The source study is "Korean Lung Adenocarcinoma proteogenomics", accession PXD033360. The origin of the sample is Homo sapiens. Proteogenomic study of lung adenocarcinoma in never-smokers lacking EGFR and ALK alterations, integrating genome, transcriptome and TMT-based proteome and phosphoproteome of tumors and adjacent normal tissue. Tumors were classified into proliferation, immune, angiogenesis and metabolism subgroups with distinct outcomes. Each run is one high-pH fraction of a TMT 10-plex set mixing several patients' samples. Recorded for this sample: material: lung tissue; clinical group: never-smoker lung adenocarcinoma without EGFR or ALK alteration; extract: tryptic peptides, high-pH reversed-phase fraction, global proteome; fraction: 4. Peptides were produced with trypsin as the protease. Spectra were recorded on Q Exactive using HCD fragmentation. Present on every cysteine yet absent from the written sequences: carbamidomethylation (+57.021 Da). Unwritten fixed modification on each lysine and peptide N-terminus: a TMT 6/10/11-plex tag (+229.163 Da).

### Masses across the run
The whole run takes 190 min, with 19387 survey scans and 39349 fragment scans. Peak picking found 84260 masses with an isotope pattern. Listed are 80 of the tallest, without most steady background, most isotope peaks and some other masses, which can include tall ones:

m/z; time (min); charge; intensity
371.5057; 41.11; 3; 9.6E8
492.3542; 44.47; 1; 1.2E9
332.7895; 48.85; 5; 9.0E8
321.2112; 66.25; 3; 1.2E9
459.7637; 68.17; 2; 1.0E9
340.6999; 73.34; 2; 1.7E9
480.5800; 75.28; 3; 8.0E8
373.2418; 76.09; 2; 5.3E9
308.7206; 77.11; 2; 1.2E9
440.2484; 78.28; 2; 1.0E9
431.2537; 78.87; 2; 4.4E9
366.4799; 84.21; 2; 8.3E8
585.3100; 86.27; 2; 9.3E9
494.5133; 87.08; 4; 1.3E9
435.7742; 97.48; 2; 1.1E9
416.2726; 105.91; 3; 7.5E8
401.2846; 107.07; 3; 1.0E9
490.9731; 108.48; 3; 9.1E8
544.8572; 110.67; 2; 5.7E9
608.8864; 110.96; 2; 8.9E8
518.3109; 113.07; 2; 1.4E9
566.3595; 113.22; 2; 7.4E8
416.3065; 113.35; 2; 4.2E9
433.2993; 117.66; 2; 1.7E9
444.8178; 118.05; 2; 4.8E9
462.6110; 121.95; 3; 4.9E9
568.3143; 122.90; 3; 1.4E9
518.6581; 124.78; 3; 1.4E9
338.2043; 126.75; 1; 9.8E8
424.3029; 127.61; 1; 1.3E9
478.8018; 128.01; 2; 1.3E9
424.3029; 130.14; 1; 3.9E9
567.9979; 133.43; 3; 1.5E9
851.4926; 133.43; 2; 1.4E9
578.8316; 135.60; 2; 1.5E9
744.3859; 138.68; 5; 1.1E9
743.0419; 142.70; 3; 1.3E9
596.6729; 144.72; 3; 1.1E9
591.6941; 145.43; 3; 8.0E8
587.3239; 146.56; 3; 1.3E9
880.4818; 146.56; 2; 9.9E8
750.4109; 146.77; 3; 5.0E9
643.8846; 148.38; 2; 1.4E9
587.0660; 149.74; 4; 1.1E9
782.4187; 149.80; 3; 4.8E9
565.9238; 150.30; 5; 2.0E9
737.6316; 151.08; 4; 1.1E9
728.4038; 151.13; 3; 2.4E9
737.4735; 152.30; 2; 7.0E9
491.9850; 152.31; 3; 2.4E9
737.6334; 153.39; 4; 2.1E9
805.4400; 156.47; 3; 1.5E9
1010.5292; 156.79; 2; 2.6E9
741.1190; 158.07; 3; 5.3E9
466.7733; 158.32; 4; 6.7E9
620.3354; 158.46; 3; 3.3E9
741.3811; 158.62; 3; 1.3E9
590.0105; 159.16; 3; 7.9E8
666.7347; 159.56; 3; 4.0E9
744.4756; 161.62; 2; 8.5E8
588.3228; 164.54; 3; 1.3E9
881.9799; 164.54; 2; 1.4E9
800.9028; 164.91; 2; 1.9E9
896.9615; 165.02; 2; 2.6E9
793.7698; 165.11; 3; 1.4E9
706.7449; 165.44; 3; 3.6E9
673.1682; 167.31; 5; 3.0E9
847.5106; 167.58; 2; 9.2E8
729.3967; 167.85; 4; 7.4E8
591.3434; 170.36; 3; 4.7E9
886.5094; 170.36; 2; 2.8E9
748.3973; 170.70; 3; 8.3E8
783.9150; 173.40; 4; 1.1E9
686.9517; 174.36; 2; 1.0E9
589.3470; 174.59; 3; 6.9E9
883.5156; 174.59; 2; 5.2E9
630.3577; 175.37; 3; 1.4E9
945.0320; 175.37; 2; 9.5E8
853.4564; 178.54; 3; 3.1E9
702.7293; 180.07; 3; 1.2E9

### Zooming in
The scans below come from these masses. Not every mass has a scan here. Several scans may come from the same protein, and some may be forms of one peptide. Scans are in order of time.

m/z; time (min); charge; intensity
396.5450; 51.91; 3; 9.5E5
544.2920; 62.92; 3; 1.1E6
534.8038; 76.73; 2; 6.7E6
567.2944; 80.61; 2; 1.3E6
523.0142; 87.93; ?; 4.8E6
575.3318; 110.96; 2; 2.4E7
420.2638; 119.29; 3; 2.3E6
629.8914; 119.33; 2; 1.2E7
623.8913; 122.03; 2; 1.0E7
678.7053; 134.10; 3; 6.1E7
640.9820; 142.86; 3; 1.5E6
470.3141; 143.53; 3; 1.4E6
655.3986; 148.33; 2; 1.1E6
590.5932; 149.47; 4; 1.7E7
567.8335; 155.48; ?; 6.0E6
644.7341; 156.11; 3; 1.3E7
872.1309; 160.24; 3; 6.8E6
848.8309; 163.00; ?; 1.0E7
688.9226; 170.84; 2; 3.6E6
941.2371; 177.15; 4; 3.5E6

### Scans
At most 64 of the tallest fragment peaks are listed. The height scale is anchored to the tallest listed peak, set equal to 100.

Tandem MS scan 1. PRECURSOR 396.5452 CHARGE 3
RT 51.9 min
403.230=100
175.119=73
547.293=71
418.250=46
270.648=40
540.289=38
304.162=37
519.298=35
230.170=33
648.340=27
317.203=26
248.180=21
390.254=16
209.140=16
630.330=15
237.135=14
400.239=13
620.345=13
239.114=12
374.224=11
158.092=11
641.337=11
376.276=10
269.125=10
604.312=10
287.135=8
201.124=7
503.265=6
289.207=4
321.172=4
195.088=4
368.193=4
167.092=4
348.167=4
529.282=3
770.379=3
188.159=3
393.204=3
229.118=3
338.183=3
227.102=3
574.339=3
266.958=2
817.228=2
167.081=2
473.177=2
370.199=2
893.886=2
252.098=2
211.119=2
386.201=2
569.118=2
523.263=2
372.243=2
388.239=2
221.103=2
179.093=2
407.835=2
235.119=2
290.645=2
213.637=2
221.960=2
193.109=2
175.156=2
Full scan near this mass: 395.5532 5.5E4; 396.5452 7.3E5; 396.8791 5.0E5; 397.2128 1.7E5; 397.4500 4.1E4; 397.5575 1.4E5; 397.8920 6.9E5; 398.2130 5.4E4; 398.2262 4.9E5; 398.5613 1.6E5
Ion assignments:
| m/z | ion |
|---|---|
| 175.119 | y1 +R |
| 304.162 | y2 +E |
| 403.230 | y3 +V |
| 540.289 | y4 +H |
| 270.648 | y4^2+ |
| 641.337 | y5 +T |
| 321.172 | y5^2+ |
| 770.379 | y6 +E |
| 317.203 | b1 +S |
| 418.250 | b2 +T |
| 547.293 | b3 +E |
| 648.340 | b4 +T |
| 393.204 | b5^2+ +H |
| 158.092 | y1-NH3 |
| 287.135 | y2-NH3 |
| 386.201 | y3-NH3 |
| 523.263 | y4-NH3 |
| 400.239 | b2-H2O |
| 529.282 | b3-H2O |
| 630.330 | b4-H2O |
| 289.207 | a1 |
| 390.254 | a2 |
| 519.298 | a3 |
| 620.345 | a4 |
| 201.124 | VE-CO internal |
| 209.140 | HV-CO internal |
| 211.119 | TH-CO internal |
| 221.103 | TH-H2O internal |
| 229.118 | VE internal |
| 237.135 | HV internal |
| 239.114 | TH internal |
| 338.183 | THV internal |
| 230.170 | intact tag |
Sequence: STETHVER
Posterior probability: 99%
Source protein: Tyrosine-protein phosphatase non-receptor type 23 (PTPN23, Q9H3S7)

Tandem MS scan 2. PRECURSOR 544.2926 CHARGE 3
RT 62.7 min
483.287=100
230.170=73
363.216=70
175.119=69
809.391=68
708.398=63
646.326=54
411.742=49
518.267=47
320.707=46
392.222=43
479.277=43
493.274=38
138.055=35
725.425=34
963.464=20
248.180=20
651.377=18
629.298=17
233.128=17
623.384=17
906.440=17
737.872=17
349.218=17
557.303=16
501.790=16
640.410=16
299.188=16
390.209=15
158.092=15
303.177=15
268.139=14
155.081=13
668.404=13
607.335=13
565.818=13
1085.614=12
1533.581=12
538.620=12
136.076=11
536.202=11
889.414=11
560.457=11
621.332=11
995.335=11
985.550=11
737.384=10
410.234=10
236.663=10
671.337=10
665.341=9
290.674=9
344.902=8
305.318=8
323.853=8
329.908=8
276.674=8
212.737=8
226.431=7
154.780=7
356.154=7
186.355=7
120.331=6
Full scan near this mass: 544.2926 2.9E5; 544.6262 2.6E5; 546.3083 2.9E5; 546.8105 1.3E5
Ion assignments:
| m/z | ion |
|---|---|
| 175.119 | y1 +R |
| 303.177 | y2 +Q |
| 390.209 | y3 +S |
| 518.267 | y4 +Q |
| 646.326 | y5 +Q |
| 809.391 | y6 +Y |
| 906.440 | y7 +P |
| 963.464 | y8 +G |
| 299.188 | b4^2+ |
| 668.404 | b5 +A |
| 725.425 | b6 +G |
| 363.216 | b6^2+ |
| 411.742 | b7^2+ +P |
| 985.550 | b8 +Y |
| 493.274 | b8^2+ |
| 557.303 | b9^2+ +Q |
| 621.332 | b10^2+ +Q |
| 158.092 | y1-NH3 |
| 629.298 | y5-NH3 |
| 889.414 | y7-NH3 |
| 483.287 | b3-NH3 |
| 290.674 | b4-NH3^2+ |
| 651.377 | b5-NH3 |
| 708.398 | b6-NH3 |
| 640.410 | a5 |
| 538.620 | prec-NH3^3+ |
| 155.081 | GP internal |
| 136.076 | immonium Y |
| 230.170 | intact tag |
Sequence: RGGPAGPYQQSQR
Posterior probability: 99%
Source protein: Nondiscriminating glutamyl-tRNA synthetase EARS2, mitochondrial (EARS2, Q5JPH6)

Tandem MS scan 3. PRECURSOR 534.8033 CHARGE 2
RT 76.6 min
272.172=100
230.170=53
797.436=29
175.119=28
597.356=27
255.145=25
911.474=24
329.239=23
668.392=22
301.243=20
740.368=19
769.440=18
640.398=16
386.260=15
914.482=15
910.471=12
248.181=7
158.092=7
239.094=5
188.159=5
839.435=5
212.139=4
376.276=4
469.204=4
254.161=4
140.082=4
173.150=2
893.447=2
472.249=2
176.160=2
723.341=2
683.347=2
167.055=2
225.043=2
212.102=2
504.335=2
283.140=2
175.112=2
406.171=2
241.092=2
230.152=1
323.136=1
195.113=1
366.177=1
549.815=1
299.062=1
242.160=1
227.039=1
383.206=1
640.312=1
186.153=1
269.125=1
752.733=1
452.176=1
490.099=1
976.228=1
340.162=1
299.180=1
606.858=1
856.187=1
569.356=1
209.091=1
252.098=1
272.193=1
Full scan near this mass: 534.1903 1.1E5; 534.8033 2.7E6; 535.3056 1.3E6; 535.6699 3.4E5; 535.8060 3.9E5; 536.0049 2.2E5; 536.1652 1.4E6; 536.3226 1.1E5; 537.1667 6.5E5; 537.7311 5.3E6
Ion assignments:
| m/z | ion |
|---|---|
| 175.119 | y1 +R |
| 272.172 | y2 +P |
| 472.249 | y4 +AE |
| 683.347 | y6 +PN |
| 740.368 | y7 +G |
| 329.239 | b1 +V |
| 386.260 | b2 +G |
| 597.356 | b4 +PN |
| 668.392 | b5 +A |
| 797.436 | b6 +E |
| 158.092 | y1-NH3 |
| 254.161 | y2-H2O |
| 255.145 | y2-NH3 |
| 383.206 | y3-H2O |
| 723.341 | y7-NH3 |
| 301.243 | a1 |
| 640.398 | a5 |
| 769.440 | a6 |
| 212.102 | PN internal |
| 269.125 | GPN internal |
| 283.140 | PNA internal |
| 340.162 | GPNA internal |
| 230.170 | intact tag |
Sequence: VGPNAEPR
Posterior probability: 99%
Source protein: RAB11-binding protein RELCH (RELCH, Q9P260)

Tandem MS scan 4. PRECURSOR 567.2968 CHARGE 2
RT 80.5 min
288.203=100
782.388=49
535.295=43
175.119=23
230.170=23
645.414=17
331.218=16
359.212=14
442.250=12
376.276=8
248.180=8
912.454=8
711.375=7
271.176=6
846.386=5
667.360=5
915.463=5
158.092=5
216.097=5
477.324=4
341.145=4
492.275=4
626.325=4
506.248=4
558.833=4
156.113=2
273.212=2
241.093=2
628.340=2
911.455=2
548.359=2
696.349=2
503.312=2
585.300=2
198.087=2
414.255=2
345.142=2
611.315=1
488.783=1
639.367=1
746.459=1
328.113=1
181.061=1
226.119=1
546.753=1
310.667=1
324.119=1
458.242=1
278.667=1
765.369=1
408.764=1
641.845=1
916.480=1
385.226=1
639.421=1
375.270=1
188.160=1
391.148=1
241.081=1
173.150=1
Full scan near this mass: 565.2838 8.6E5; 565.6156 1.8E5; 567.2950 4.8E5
Ion assignments:
| m/z | ion |
|---|---|
| 175.119 | y1 +R |
| 288.203 | y2 +L |
| 628.340 | y5 +PQD |
| 359.212 | b1 +E |
| 506.248 | b2 +M[Oxidation] |
| 846.386 | b5 +PQD |
| 158.092 | y1-NH3 |
| 271.176 | y2-NH3 |
| 611.315 | y5-NH3 |
| 711.375 | y6-CH4SO |
| 442.250 | b2-CH4SO |
| 667.360 | b4-CH4SO |
| 782.388 | b5-CH4SO |
| 331.218 | a1 |
| 535.295 | prec-CH4SO^2+ |
| 226.119 | PQ internal |
| 341.145 | PQD internal |
| 230.170 | intact tag |
Sequence: EM[Oxidation]PQDLR
Posterior probability: 90%
Source protein: Small glutamine-rich tetratricopeptide repeat-containing protein alpha (SGTA, O43765)

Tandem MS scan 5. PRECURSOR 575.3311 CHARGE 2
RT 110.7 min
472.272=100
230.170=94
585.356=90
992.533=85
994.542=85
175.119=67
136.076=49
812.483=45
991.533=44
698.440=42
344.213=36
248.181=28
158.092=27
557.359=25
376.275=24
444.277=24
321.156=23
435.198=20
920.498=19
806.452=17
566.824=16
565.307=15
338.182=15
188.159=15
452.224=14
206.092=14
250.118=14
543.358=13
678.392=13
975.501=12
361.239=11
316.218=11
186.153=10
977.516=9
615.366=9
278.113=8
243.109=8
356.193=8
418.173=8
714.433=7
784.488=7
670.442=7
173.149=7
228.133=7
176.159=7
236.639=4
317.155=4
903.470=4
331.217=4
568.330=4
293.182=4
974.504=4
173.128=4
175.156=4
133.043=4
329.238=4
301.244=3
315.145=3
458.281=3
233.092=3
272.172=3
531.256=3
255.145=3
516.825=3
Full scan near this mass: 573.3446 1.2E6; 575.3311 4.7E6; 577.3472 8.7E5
Ion assignments:
| m/z | ion |
|---|---|
| 175.119 | y1 +R |
| 338.182 | y2 +Y |
| 452.224 | y3 +N |
| 565.307 | y4 +L |
| 678.392 | y5 +L |
| 806.452 | y6 +Q |
| 344.213 | b1 +N |
| 472.272 | b2 +Q |
| 585.356 | b3 +L |
| 698.440 | b4 +L |
| 812.483 | b5 +N |
| 158.092 | y1-NH3 |
| 321.156 | y2-NH3 |
| 435.198 | y3-NH3 |
| 568.330 | b3-NH3 |
| 316.218 | a1 |
| 444.277 | a2 |
| 557.359 | a3 |
| 670.442 | a4 |
| 784.488 | a5 |
| 566.824 | prec-NH3^2+ |
| 228.133 | LN internal |
| 250.118 | NY-CO internal |
| 278.113 | NY internal |
| 136.076 | immonium Y |
| 230.170 | intact tag |
Sequence: NQLLNYR
Posterior probability: 99%
Source protein: Laminin subunit alpha-3 (LAMA3, Q16787)

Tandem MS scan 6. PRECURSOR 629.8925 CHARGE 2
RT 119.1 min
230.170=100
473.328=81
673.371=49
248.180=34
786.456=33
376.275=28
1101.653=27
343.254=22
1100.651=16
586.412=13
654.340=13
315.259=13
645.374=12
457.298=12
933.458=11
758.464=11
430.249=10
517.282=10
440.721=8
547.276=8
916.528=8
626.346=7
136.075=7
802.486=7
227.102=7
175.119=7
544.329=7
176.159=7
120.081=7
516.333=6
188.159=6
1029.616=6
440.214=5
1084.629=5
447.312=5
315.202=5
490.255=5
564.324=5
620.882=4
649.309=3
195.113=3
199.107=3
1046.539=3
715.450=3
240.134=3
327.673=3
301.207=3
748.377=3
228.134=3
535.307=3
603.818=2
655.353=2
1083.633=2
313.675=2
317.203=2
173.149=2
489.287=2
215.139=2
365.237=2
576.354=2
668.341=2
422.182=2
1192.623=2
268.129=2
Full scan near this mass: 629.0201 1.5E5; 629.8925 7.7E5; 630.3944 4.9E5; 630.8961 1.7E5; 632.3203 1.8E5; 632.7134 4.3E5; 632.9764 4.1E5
Ion assignments:
| m/z | ion |
|---|---|
| 376.275 | y1 +K |
| 473.328 | y2 +P |
| 586.412 | y3 +L |
| 715.450 | y4 +E |
| 802.486 | y5 +S |
| 916.528 | y6 +N |
| 343.254 | b1 +L |
| 457.298 | b2 +N |
| 544.329 | b3 +S |
| 673.371 | b4 +E |
| 786.456 | b5 +L |
| 315.259 | a1 |
| 516.333 | a3 |
| 645.374 | a4 |
| 758.464 | a5 |
| 620.882 | prec-H2O^2+ |
| 230.170 | intact tag |
Sequence: LNSELPK
Posterior probability: 99%
Source protein: Laminin subunit alpha-3 (LAMA3, Q16787)

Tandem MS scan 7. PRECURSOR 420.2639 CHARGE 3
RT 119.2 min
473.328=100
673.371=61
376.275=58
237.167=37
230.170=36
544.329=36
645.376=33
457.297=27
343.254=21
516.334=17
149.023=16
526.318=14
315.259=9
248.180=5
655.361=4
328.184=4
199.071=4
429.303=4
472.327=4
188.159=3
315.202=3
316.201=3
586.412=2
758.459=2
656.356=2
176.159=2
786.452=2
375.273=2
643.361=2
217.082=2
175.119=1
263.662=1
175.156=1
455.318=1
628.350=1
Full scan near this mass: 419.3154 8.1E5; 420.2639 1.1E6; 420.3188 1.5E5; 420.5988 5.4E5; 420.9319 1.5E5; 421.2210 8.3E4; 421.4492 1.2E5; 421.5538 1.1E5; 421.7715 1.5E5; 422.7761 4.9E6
The same neutral mass as scan 6, at another charge and at about the same time. Shared peaks include scan 6's b1, b2, b3, b4, b5, y1, y2 and y3.
Ion assignments:
| m/z | ion |
|---|---|
| 376.275 | y1 +K |
| 473.328 | y2 +P |
| 237.167 | y2^2+ |
| 586.412 | y3 +L |
| 343.254 | b1 +L |
| 457.297 | b2 +N |
| 544.329 | b3 +S |
| 673.371 | b4 +E |
| 786.452 | b5 +L |
| 455.318 | y2-H2O |
| 526.318 | b3-H2O |
| 655.361 | b4-H2O |
| 315.259 | a1 |
| 429.303 | a2 |
| 516.334 | a3 |
| 645.376 | a4 |
| 758.459 | a5 |
| 199.071 | SE-H2O internal |
| 217.082 | SE internal |
| 230.170 | intact tag |
Sequence: LNSELPK
Posterior probability: 99%
Source protein: Laminin subunit alpha-3 (LAMA3, Q16787)

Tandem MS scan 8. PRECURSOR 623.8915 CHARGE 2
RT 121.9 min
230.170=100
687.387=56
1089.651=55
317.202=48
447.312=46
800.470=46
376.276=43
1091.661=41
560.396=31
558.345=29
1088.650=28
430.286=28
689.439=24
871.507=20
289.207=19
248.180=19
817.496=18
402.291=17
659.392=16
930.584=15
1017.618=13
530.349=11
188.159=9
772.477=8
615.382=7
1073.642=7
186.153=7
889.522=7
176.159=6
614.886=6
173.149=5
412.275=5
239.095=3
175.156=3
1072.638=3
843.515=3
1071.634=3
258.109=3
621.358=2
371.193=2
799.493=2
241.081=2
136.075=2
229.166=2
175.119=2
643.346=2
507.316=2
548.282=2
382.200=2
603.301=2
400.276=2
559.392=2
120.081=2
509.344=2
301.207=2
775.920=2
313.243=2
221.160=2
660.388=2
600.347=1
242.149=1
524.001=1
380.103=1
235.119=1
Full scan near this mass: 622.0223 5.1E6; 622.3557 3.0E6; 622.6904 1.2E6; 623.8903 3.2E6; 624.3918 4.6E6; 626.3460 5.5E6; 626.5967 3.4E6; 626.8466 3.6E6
Ion assignments:
| m/z | ion |
|---|---|
| 376.276 | y1 +K |
| 447.312 | y2 +A |
| 560.396 | y3 +L |
| 689.439 | y4 +E |
| 817.496 | y5 +Q |
| 930.584 | y6 +L |
| 317.202 | b1 +S |
| 430.286 | b2 +L |
| 558.345 | b3 +Q |
| 687.387 | b4 +E |
| 800.470 | b5 +L |
| 871.507 | b6 +A |
| 799.493 | y5-H2O |
| 412.275 | b2-H2O |
| 289.207 | a1 |
| 402.291 | a2 |
| 530.349 | a3 |
| 659.392 | a4 |
| 772.477 | a5 |
| 843.515 | a6 |
| 614.886 | prec-H2O^2+ |
| 615.382 | prec-NH3^2+ |
| 242.149 | LQ internal |
| 258.109 | QE internal |
| 371.193 | LQE internal |
| 230.170 | intact tag |
Sequence: SLQELAK
Posterior probability: 99%
Source protein: Laminin subunit alpha-3 (LAMA3, Q16787)

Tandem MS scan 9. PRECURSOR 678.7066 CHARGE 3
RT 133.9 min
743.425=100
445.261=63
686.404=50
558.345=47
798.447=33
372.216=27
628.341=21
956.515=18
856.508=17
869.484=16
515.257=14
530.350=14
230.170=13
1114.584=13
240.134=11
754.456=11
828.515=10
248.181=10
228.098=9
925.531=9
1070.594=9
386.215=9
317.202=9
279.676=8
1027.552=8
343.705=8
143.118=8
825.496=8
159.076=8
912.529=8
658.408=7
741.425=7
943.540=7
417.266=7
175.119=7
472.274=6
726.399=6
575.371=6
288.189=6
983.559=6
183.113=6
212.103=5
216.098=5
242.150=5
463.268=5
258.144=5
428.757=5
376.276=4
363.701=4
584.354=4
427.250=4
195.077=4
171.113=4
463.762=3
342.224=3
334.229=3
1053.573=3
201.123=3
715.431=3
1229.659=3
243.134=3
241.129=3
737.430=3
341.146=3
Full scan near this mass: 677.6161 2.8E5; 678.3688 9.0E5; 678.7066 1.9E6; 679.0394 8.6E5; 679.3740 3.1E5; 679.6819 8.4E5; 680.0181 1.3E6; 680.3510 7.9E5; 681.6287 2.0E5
Ion assignments:
| m/z | ion |
|---|---|
| 175.119 | y1 +R |
| 317.202 | b1 +S |
| 445.261 | b2 +Q |
| 558.345 | b3 +L |
| 686.404 | b4 +Q |
| 743.425 | b5 +G |
| 856.508 | b6 +L |
| 943.540 | b7 +S |
| 1229.659 | b11 |
| 386.215 | y3-CH4SO |
| 515.257 | y4-CH4SO |
| 628.341 | y5-CH4SO |
| 741.425 | y6-CH4SO |
| 798.447 | y7-CH4SO |
| 869.484 | y8-CH4SO |
| 956.515 | y9-CH4SO |
| 1027.552 | y10-CH4SO |
| 1114.584 | y11-CH4SO |
| 427.250 | b2-H2O |
| 726.399 | b5-NH3 |
| 925.531 | b7-H2O |
| 417.266 | a2 |
| 530.350 | a3 |
| 658.408 | a4 |
| 715.431 | a5 |
| 828.515 | a6 |
| 143.118 | GL-CO internal |
| 159.076 | SA internal |
| 171.113 | GL internal |
| 183.113 | LS-H2O internal |
| 201.123 | LS internal |
| 216.098 | SAG internal |
| 240.134 | GLS-H2O internal |
| 242.150 | QL internal |
| 243.134 | LE internal |
| 258.144 | GLS internal |
| 230.170 | intact tag |
Sequence: SQLQGLSASAGLLEQM[Oxidation]R
Posterior probability: 90%
Source protein: Laminin subunit alpha-3 (LAMA3, Q16787)

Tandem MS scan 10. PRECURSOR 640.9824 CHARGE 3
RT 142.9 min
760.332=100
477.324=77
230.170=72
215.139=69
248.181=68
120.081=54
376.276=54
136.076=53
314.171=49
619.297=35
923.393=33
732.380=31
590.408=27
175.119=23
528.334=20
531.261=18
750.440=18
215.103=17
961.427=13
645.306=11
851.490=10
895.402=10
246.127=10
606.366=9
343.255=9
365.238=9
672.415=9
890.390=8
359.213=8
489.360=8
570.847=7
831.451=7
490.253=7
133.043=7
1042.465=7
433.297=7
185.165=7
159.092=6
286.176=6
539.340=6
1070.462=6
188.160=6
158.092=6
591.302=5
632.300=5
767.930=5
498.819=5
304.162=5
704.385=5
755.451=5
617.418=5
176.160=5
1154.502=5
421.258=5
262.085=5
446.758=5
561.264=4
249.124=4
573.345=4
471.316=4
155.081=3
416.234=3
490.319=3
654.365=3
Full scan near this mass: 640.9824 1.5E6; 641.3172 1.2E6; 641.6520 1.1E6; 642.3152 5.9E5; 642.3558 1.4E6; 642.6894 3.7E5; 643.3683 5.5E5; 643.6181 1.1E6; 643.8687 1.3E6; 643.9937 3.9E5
Ion assignments:
| m/z | ion |
|---|---|
| 376.276 | y1 +K |
| 477.324 | y2 +T |
| 590.408 | y3 +I |
| 750.440 | y4 +C |
| 851.490 | y5 +T |
| 359.213 | b1 +E |
| 416.234 | b2 +G |
| 531.261 | b3 +D |
| 645.306 | b4 +N |
| 760.332 | b5 +D |
| 923.393 | b6 +Y |
| 1070.462 | b7 +F |
| 895.402 | a6 |
| 1042.465 | a7 |
| 215.139 | IT internal |
| 249.124 | FT internal |
| 262.085 | TC internal |
| 120.081 | immonium F |
| 133.043 | immonium C(cam) |
| 136.076 | immonium Y |
| 230.170 | intact tag |
Sequence: EGDNDYFTCITK
Posterior probability: 99%
Source protein: DnaJ homolog subfamily C member 2 (DNAJC2, Q99543)

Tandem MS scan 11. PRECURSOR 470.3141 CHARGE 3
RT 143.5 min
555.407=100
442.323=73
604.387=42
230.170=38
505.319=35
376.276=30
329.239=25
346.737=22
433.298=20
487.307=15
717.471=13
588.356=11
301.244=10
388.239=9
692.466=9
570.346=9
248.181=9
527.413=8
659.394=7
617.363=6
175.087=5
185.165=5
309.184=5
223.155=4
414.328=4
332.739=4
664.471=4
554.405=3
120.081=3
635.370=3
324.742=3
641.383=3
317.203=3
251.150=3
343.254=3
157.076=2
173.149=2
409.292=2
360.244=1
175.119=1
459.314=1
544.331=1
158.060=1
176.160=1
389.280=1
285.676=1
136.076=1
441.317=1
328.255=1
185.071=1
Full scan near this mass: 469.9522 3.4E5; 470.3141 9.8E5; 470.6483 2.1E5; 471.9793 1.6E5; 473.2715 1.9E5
Ion assignments:
| m/z | ion |
|---|---|
| 376.276 | y1 +K |
| 505.319 | y2 +E |
| 604.387 | y3 +V |
| 717.471 | y4 +L |
| 329.239 | b1 +V |
| 442.323 | b2 +L |
| 555.407 | b3 +L |
| 692.466 | b4 +H |
| 346.737 | b4^2+ |
| 487.307 | y2-H2O |
| 301.244 | a1 |
| 414.328 | a2 |
| 527.413 | a3 |
| 664.471 | a4 |
| 223.155 | LH-CO internal |
| 251.150 | LH internal |
| 230.170 | intact tag |
Sequence: VLLHLVEK
Posterior probability: 99%
Source protein: Tetratricopeptide repeat protein 28 (TTC28, Q96AY4)

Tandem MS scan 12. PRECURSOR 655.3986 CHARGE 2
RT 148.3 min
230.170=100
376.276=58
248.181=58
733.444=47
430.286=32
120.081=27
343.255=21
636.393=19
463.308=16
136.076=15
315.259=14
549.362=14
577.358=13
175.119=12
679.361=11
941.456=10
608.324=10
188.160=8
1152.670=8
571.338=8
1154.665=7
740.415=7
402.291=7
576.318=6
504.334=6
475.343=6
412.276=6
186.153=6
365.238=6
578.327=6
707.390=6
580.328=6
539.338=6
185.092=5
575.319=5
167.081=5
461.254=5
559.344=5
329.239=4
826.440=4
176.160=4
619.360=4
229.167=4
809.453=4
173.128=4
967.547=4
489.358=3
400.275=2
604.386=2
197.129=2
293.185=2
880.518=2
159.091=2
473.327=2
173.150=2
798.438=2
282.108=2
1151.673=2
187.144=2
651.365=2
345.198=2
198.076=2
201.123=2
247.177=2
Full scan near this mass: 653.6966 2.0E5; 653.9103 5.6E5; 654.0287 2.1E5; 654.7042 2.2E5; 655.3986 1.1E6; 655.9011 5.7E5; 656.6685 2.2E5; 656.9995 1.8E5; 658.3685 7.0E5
Ion assignments:
| m/z | ion |
|---|---|
| 376.276 | y1 +K |
| 539.338 | y2 +Y |
| 636.393 | y3 +P |
| 733.444 | y4 +P |
| 880.518 | y5 +F |
| 967.547 | y6 +S |
| 343.255 | b1 +L |
| 430.286 | b2 +S |
| 577.358 | b3 +F |
| 619.360 | y3-NH3 |
| 412.276 | b2-H2O |
| 559.344 | b3-H2O |
| 315.259 | a1 |
| 402.291 | a2 |
| 549.362 | a3 |
| 120.081 | immonium F |
| 136.076 | immonium Y |
| 230.170 | intact tag |
Sequence: LSFPPYK
Posterior probability: 98%
Source protein: Laminin subunit alpha-3 (LAMA3, Q16787)

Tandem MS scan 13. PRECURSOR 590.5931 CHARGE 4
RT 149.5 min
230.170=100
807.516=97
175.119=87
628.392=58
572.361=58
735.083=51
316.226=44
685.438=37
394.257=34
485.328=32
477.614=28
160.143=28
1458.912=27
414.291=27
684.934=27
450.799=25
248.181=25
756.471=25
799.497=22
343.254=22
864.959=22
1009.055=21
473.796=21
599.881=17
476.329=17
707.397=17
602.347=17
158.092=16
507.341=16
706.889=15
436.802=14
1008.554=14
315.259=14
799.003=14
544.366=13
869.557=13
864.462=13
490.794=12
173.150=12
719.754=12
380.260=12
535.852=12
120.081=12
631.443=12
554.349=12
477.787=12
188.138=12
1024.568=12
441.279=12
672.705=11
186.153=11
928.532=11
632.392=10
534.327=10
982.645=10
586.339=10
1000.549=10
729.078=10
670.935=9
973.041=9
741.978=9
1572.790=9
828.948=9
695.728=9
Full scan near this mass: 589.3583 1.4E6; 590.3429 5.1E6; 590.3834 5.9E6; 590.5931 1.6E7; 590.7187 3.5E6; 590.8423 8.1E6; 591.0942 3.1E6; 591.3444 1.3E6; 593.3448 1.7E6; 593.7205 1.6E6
Ion assignments:
| m/z | ion |
|---|---|
| 175.119 | y1 +R |
| 631.443 | y3 +KV |
| 316.226 | y3^2+ |
| 473.796 | y6^2+ +LSD |
| 602.347 | y8^2+ +QE |
| 477.614 | y10^3+ +AR |
| 973.041 | y15^2+ |
| 1008.554 | y16^2+ +A |
| 672.705 | y16^3+ |
| 343.254 | b1 +L |
| 414.291 | b2 +A |
| 485.328 | b3 +A |
| 572.361 | b4 +S |
| 685.438 | b5 +L |
| 928.532 | b7 +NE |
| 706.889 | b11^2+ |
| 864.462 | b14^2+ +LSD |
| 695.728 | b15^3+ +K |
| 158.092 | y1-NH3 |
| 707.397 | y10-NH3^2+ |
| 828.948 | y12-NH3^2+ |
| 554.349 | b4-H2O |
| 315.259 | a1 |
| 544.366 | a4 |
| 230.170 | intact tag |
| 864.959 | b14^2+ M+1 |
| 1009.055 | y16^2+ M+1 |
Sequence: LAASLNEARQELSDKVR selected as M+1
Posterior probability: 99%
Source protein: Laminin subunit alpha-3 (LAMA3, Q16787)

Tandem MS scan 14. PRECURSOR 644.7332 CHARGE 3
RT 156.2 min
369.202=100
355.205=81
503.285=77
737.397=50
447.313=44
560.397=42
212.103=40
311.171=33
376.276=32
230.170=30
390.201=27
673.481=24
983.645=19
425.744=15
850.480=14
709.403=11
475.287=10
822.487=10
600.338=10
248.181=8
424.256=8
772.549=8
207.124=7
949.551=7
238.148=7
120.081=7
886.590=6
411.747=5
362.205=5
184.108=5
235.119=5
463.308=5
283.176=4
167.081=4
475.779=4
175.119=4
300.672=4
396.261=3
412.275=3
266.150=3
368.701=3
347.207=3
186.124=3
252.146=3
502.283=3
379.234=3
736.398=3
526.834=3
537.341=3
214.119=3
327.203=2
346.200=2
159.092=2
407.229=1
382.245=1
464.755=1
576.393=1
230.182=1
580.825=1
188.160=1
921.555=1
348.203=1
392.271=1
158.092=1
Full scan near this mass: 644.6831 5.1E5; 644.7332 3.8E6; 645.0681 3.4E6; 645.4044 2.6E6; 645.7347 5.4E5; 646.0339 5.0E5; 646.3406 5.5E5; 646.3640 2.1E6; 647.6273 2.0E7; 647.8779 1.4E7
Ion assignments:
| m/z | ion |
|---|---|
| 376.276 | y1 +K |
| 447.313 | y2 +A |
| 560.397 | y3 +L |
| 673.481 | y4 +L |
| 772.549 | y5 +V |
| 886.590 | y6 +N |
| 983.645 | y7 +P |
| 390.201 | b1 +C |
| 503.285 | b2 +L |
| 600.338 | b3 +P |
| 737.397 | b4 +H |
| 369.202 | b4^2+ |
| 850.480 | b5 +I |
| 425.744 | b5^2+ |
| 949.551 | b6 +V |
| 580.825 | b8^2+ +PN |
| 362.205 | a1 |
| 709.403 | a4 |
| 822.487 | a5 |
| 921.555 | a6 |
| 184.108 | PN-CO internal |
| 186.124 | NV-CO internal |
| 207.124 | PH-CO internal |
| 212.103 | PN internal |
| 214.119 | NV internal |
| 235.119 | PH internal |
| 311.171 | VPN internal |
| 327.203 | NVL internal |
| 348.203 | LPH internal |
| 424.256 | IVPN internal |
| 537.341 | PNVLL internal |
| 230.170 | intact tag |
Sequence: CLPHIVPNVLLAK
Posterior probability: 99%
Source protein: RAB11-binding protein RELCH (RELCH, Q9P260)

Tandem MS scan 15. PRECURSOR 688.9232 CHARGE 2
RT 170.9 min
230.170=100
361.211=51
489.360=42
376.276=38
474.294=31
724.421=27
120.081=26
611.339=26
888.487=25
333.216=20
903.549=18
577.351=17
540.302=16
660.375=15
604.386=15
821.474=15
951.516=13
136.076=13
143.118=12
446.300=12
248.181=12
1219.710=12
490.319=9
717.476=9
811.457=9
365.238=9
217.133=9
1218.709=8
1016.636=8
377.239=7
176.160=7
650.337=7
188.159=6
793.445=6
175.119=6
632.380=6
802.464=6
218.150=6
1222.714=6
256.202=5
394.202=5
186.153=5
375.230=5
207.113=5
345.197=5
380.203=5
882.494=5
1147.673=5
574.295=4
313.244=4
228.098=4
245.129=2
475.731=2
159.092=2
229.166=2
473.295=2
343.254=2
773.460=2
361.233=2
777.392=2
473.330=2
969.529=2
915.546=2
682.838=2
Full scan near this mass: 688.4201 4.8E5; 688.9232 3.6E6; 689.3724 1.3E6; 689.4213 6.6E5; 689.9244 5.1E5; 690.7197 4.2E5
Ion assignments:
| m/z | ion |
|---|---|
| 376.276 | y1 +K |
| 489.360 | y2 +L |
| 604.386 | y3 +D |
| 717.476 | y4 +L |
| 903.549 | y5 +W |
| 1016.636 | y6 +I |
| 361.211 | b1 +M |
| 474.294 | b2 +I |
| 660.375 | b3 +W |
| 773.460 | b4 +L |
| 888.487 | b5 +D |
| 333.216 | a1 |
| 446.300 | a2 |
| 632.380 | a3 |
| 159.092 | immonium W |
| 230.170 | intact tag |
Sequence: MIWLDLK
Posterior probability: 99%
Source protein: Tyrosine-protein phosphatase non-receptor type 23 (PTPN23, Q9H3S7)

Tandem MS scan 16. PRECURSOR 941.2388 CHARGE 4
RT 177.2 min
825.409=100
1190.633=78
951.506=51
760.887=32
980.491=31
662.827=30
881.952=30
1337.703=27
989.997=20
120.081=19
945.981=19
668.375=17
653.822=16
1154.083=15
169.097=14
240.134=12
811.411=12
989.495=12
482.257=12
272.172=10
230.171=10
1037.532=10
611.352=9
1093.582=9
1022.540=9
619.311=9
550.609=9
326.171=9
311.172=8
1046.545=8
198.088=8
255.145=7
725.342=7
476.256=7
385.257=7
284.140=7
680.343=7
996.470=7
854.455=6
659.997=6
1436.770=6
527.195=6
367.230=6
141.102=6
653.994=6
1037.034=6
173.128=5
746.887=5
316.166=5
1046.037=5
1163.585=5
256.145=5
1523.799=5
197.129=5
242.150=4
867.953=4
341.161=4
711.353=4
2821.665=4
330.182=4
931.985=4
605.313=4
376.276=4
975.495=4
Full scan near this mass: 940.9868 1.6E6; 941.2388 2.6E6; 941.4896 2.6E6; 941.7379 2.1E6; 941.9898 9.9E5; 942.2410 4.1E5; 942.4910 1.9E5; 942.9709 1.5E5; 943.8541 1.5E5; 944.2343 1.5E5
Ion assignments:
| m/z | ion |
|---|---|
| 272.172 | y2 +PR |
| 385.257 | y3 +L |
| 611.352 | y5 +PE |
| 668.375 | y6 +G |
| 854.455 | y7 +W |
| 951.506 | y8 +P |
| 476.256 | y8^2+ |
| 1022.540 | y9 +A |
| 1093.582 | y10 +A |
| 1190.633 | y11 +P |
| 1337.703 | y12 +F |
| 1436.770 | y13 +V |
| 1523.799 | y14 +S |
| 367.230 | b1 +H |
| 482.257 | b2 +D |
| 725.342 | b4 +QD |
| 996.470 | b6 +RD |
| 619.311 | b9^2+ +GAL |
| 662.827 | b10^2+ +S |
| 711.353 | b11^2+ +P |
| 760.887 | b12^2+ +V |
| 825.409 | b13^2+ +E |
| 550.609 | b13^3+ |
| 881.952 | b14^2+ +L |
| 945.981 | b15^2+ +Q |
| 989.495 | b16^2+ +S |
| 659.997 | b16^3+ |
| 1046.037 | b17^2+ +L |
| 255.145 | y2-NH3 |
| 653.822 | b10-H2O^2+ |
| 980.491 | b16-H2O^2+ |
| 1037.034 | b17-H2O^2+ |
| 1037.532 | b17-NH3^2+ |
| 1154.083 | b19-H2O^2+ |
| 141.102 | PA-CO internal |
| 169.097 | PA internal |
| 197.129 | PV internal |
| 240.134 | PAA internal |
| 242.150 | LQ internal |
| 256.145 | PW-CO internal |
| 284.140 | PW internal |
| 316.166 | FPA internal |
| 326.171 | PVE internal |
| 341.161 | PWG internal |
| 680.343 | PWGPEL internal |
| 120.081 | immonium F |
| 230.171 | intact tag |
| 989.997 | b16^2+ M+1 |
| 1046.545 | b17^2+ M+1 |
Sequence: HDQDRDGALSPVELQSLFSVFPAAPWGPELPR selected as M+1
Posterior probability: 99%
Source protein: Mitochondrial Rho GTPase 2 (RHOT2, Q8IXI1)

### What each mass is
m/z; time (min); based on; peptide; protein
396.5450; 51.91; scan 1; STETHVER; PTPN23
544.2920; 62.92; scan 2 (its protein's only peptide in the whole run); RGGPAGPYQQSQR; EARS2 (rests on one peptide)
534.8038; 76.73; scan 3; VGPNAEPR; RELCH
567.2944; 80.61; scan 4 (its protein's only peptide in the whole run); EM[Oxidation]PQDLR; SGTA (rests on one peptide)
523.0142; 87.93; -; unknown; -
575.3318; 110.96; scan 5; NQLLNYR; LAMA3
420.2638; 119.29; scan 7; LNSELPK; LAMA3
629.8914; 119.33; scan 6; LNSELPK; LAMA3
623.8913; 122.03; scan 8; SLQELAK; LAMA3
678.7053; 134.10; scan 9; SQLQGLSASAGLLEQM[Oxidation]R; LAMA3
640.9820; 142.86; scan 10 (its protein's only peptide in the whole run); EGDNDYFTCITK; DNAJC2 (rests on one peptide)
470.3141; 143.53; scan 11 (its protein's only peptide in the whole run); VLLHLVEK; TTC28 (rests on one peptide)
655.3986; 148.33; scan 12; LSFPPYK; LAMA3
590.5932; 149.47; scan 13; LAASLNEARQELSDKVR selected as M+1; LAMA3
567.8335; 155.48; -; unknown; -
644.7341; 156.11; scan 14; CLPHIVPNVLLAK; RELCH
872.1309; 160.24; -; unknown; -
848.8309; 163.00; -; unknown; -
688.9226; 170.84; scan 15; MIWLDLK; PTPN23
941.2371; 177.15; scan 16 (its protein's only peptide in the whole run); HDQDRDGALSPVELQSLFSVFPAAPWGPELPR selected as M+1; RHOT2 (rests on one peptide)

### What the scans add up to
- Scans 1 and 15: 2 peptides of Tyrosine-protein phosphatase non-receptor type 23 (PTPN23, Q9H3S7). These scans cover residues 9-15 and 1325-1332 of its 1636 residues.
- Scans 3 and 14: 2 peptides of RAB11-binding protein RELCH (RELCH, Q9P260). These scans cover residues 526-538 and 1073-1080 of its 1216 residues.
- Scans 5, 6, 7, 8, 9, 12 and 13: 6 peptides of Laminin subunit alpha-3 (LAMA3, Q16787). These scans cover residues 1845-1861, 1872-1878, 2111-2127, 2148-2154, 2553-2559 and 2660-2666 of its 3333 residues.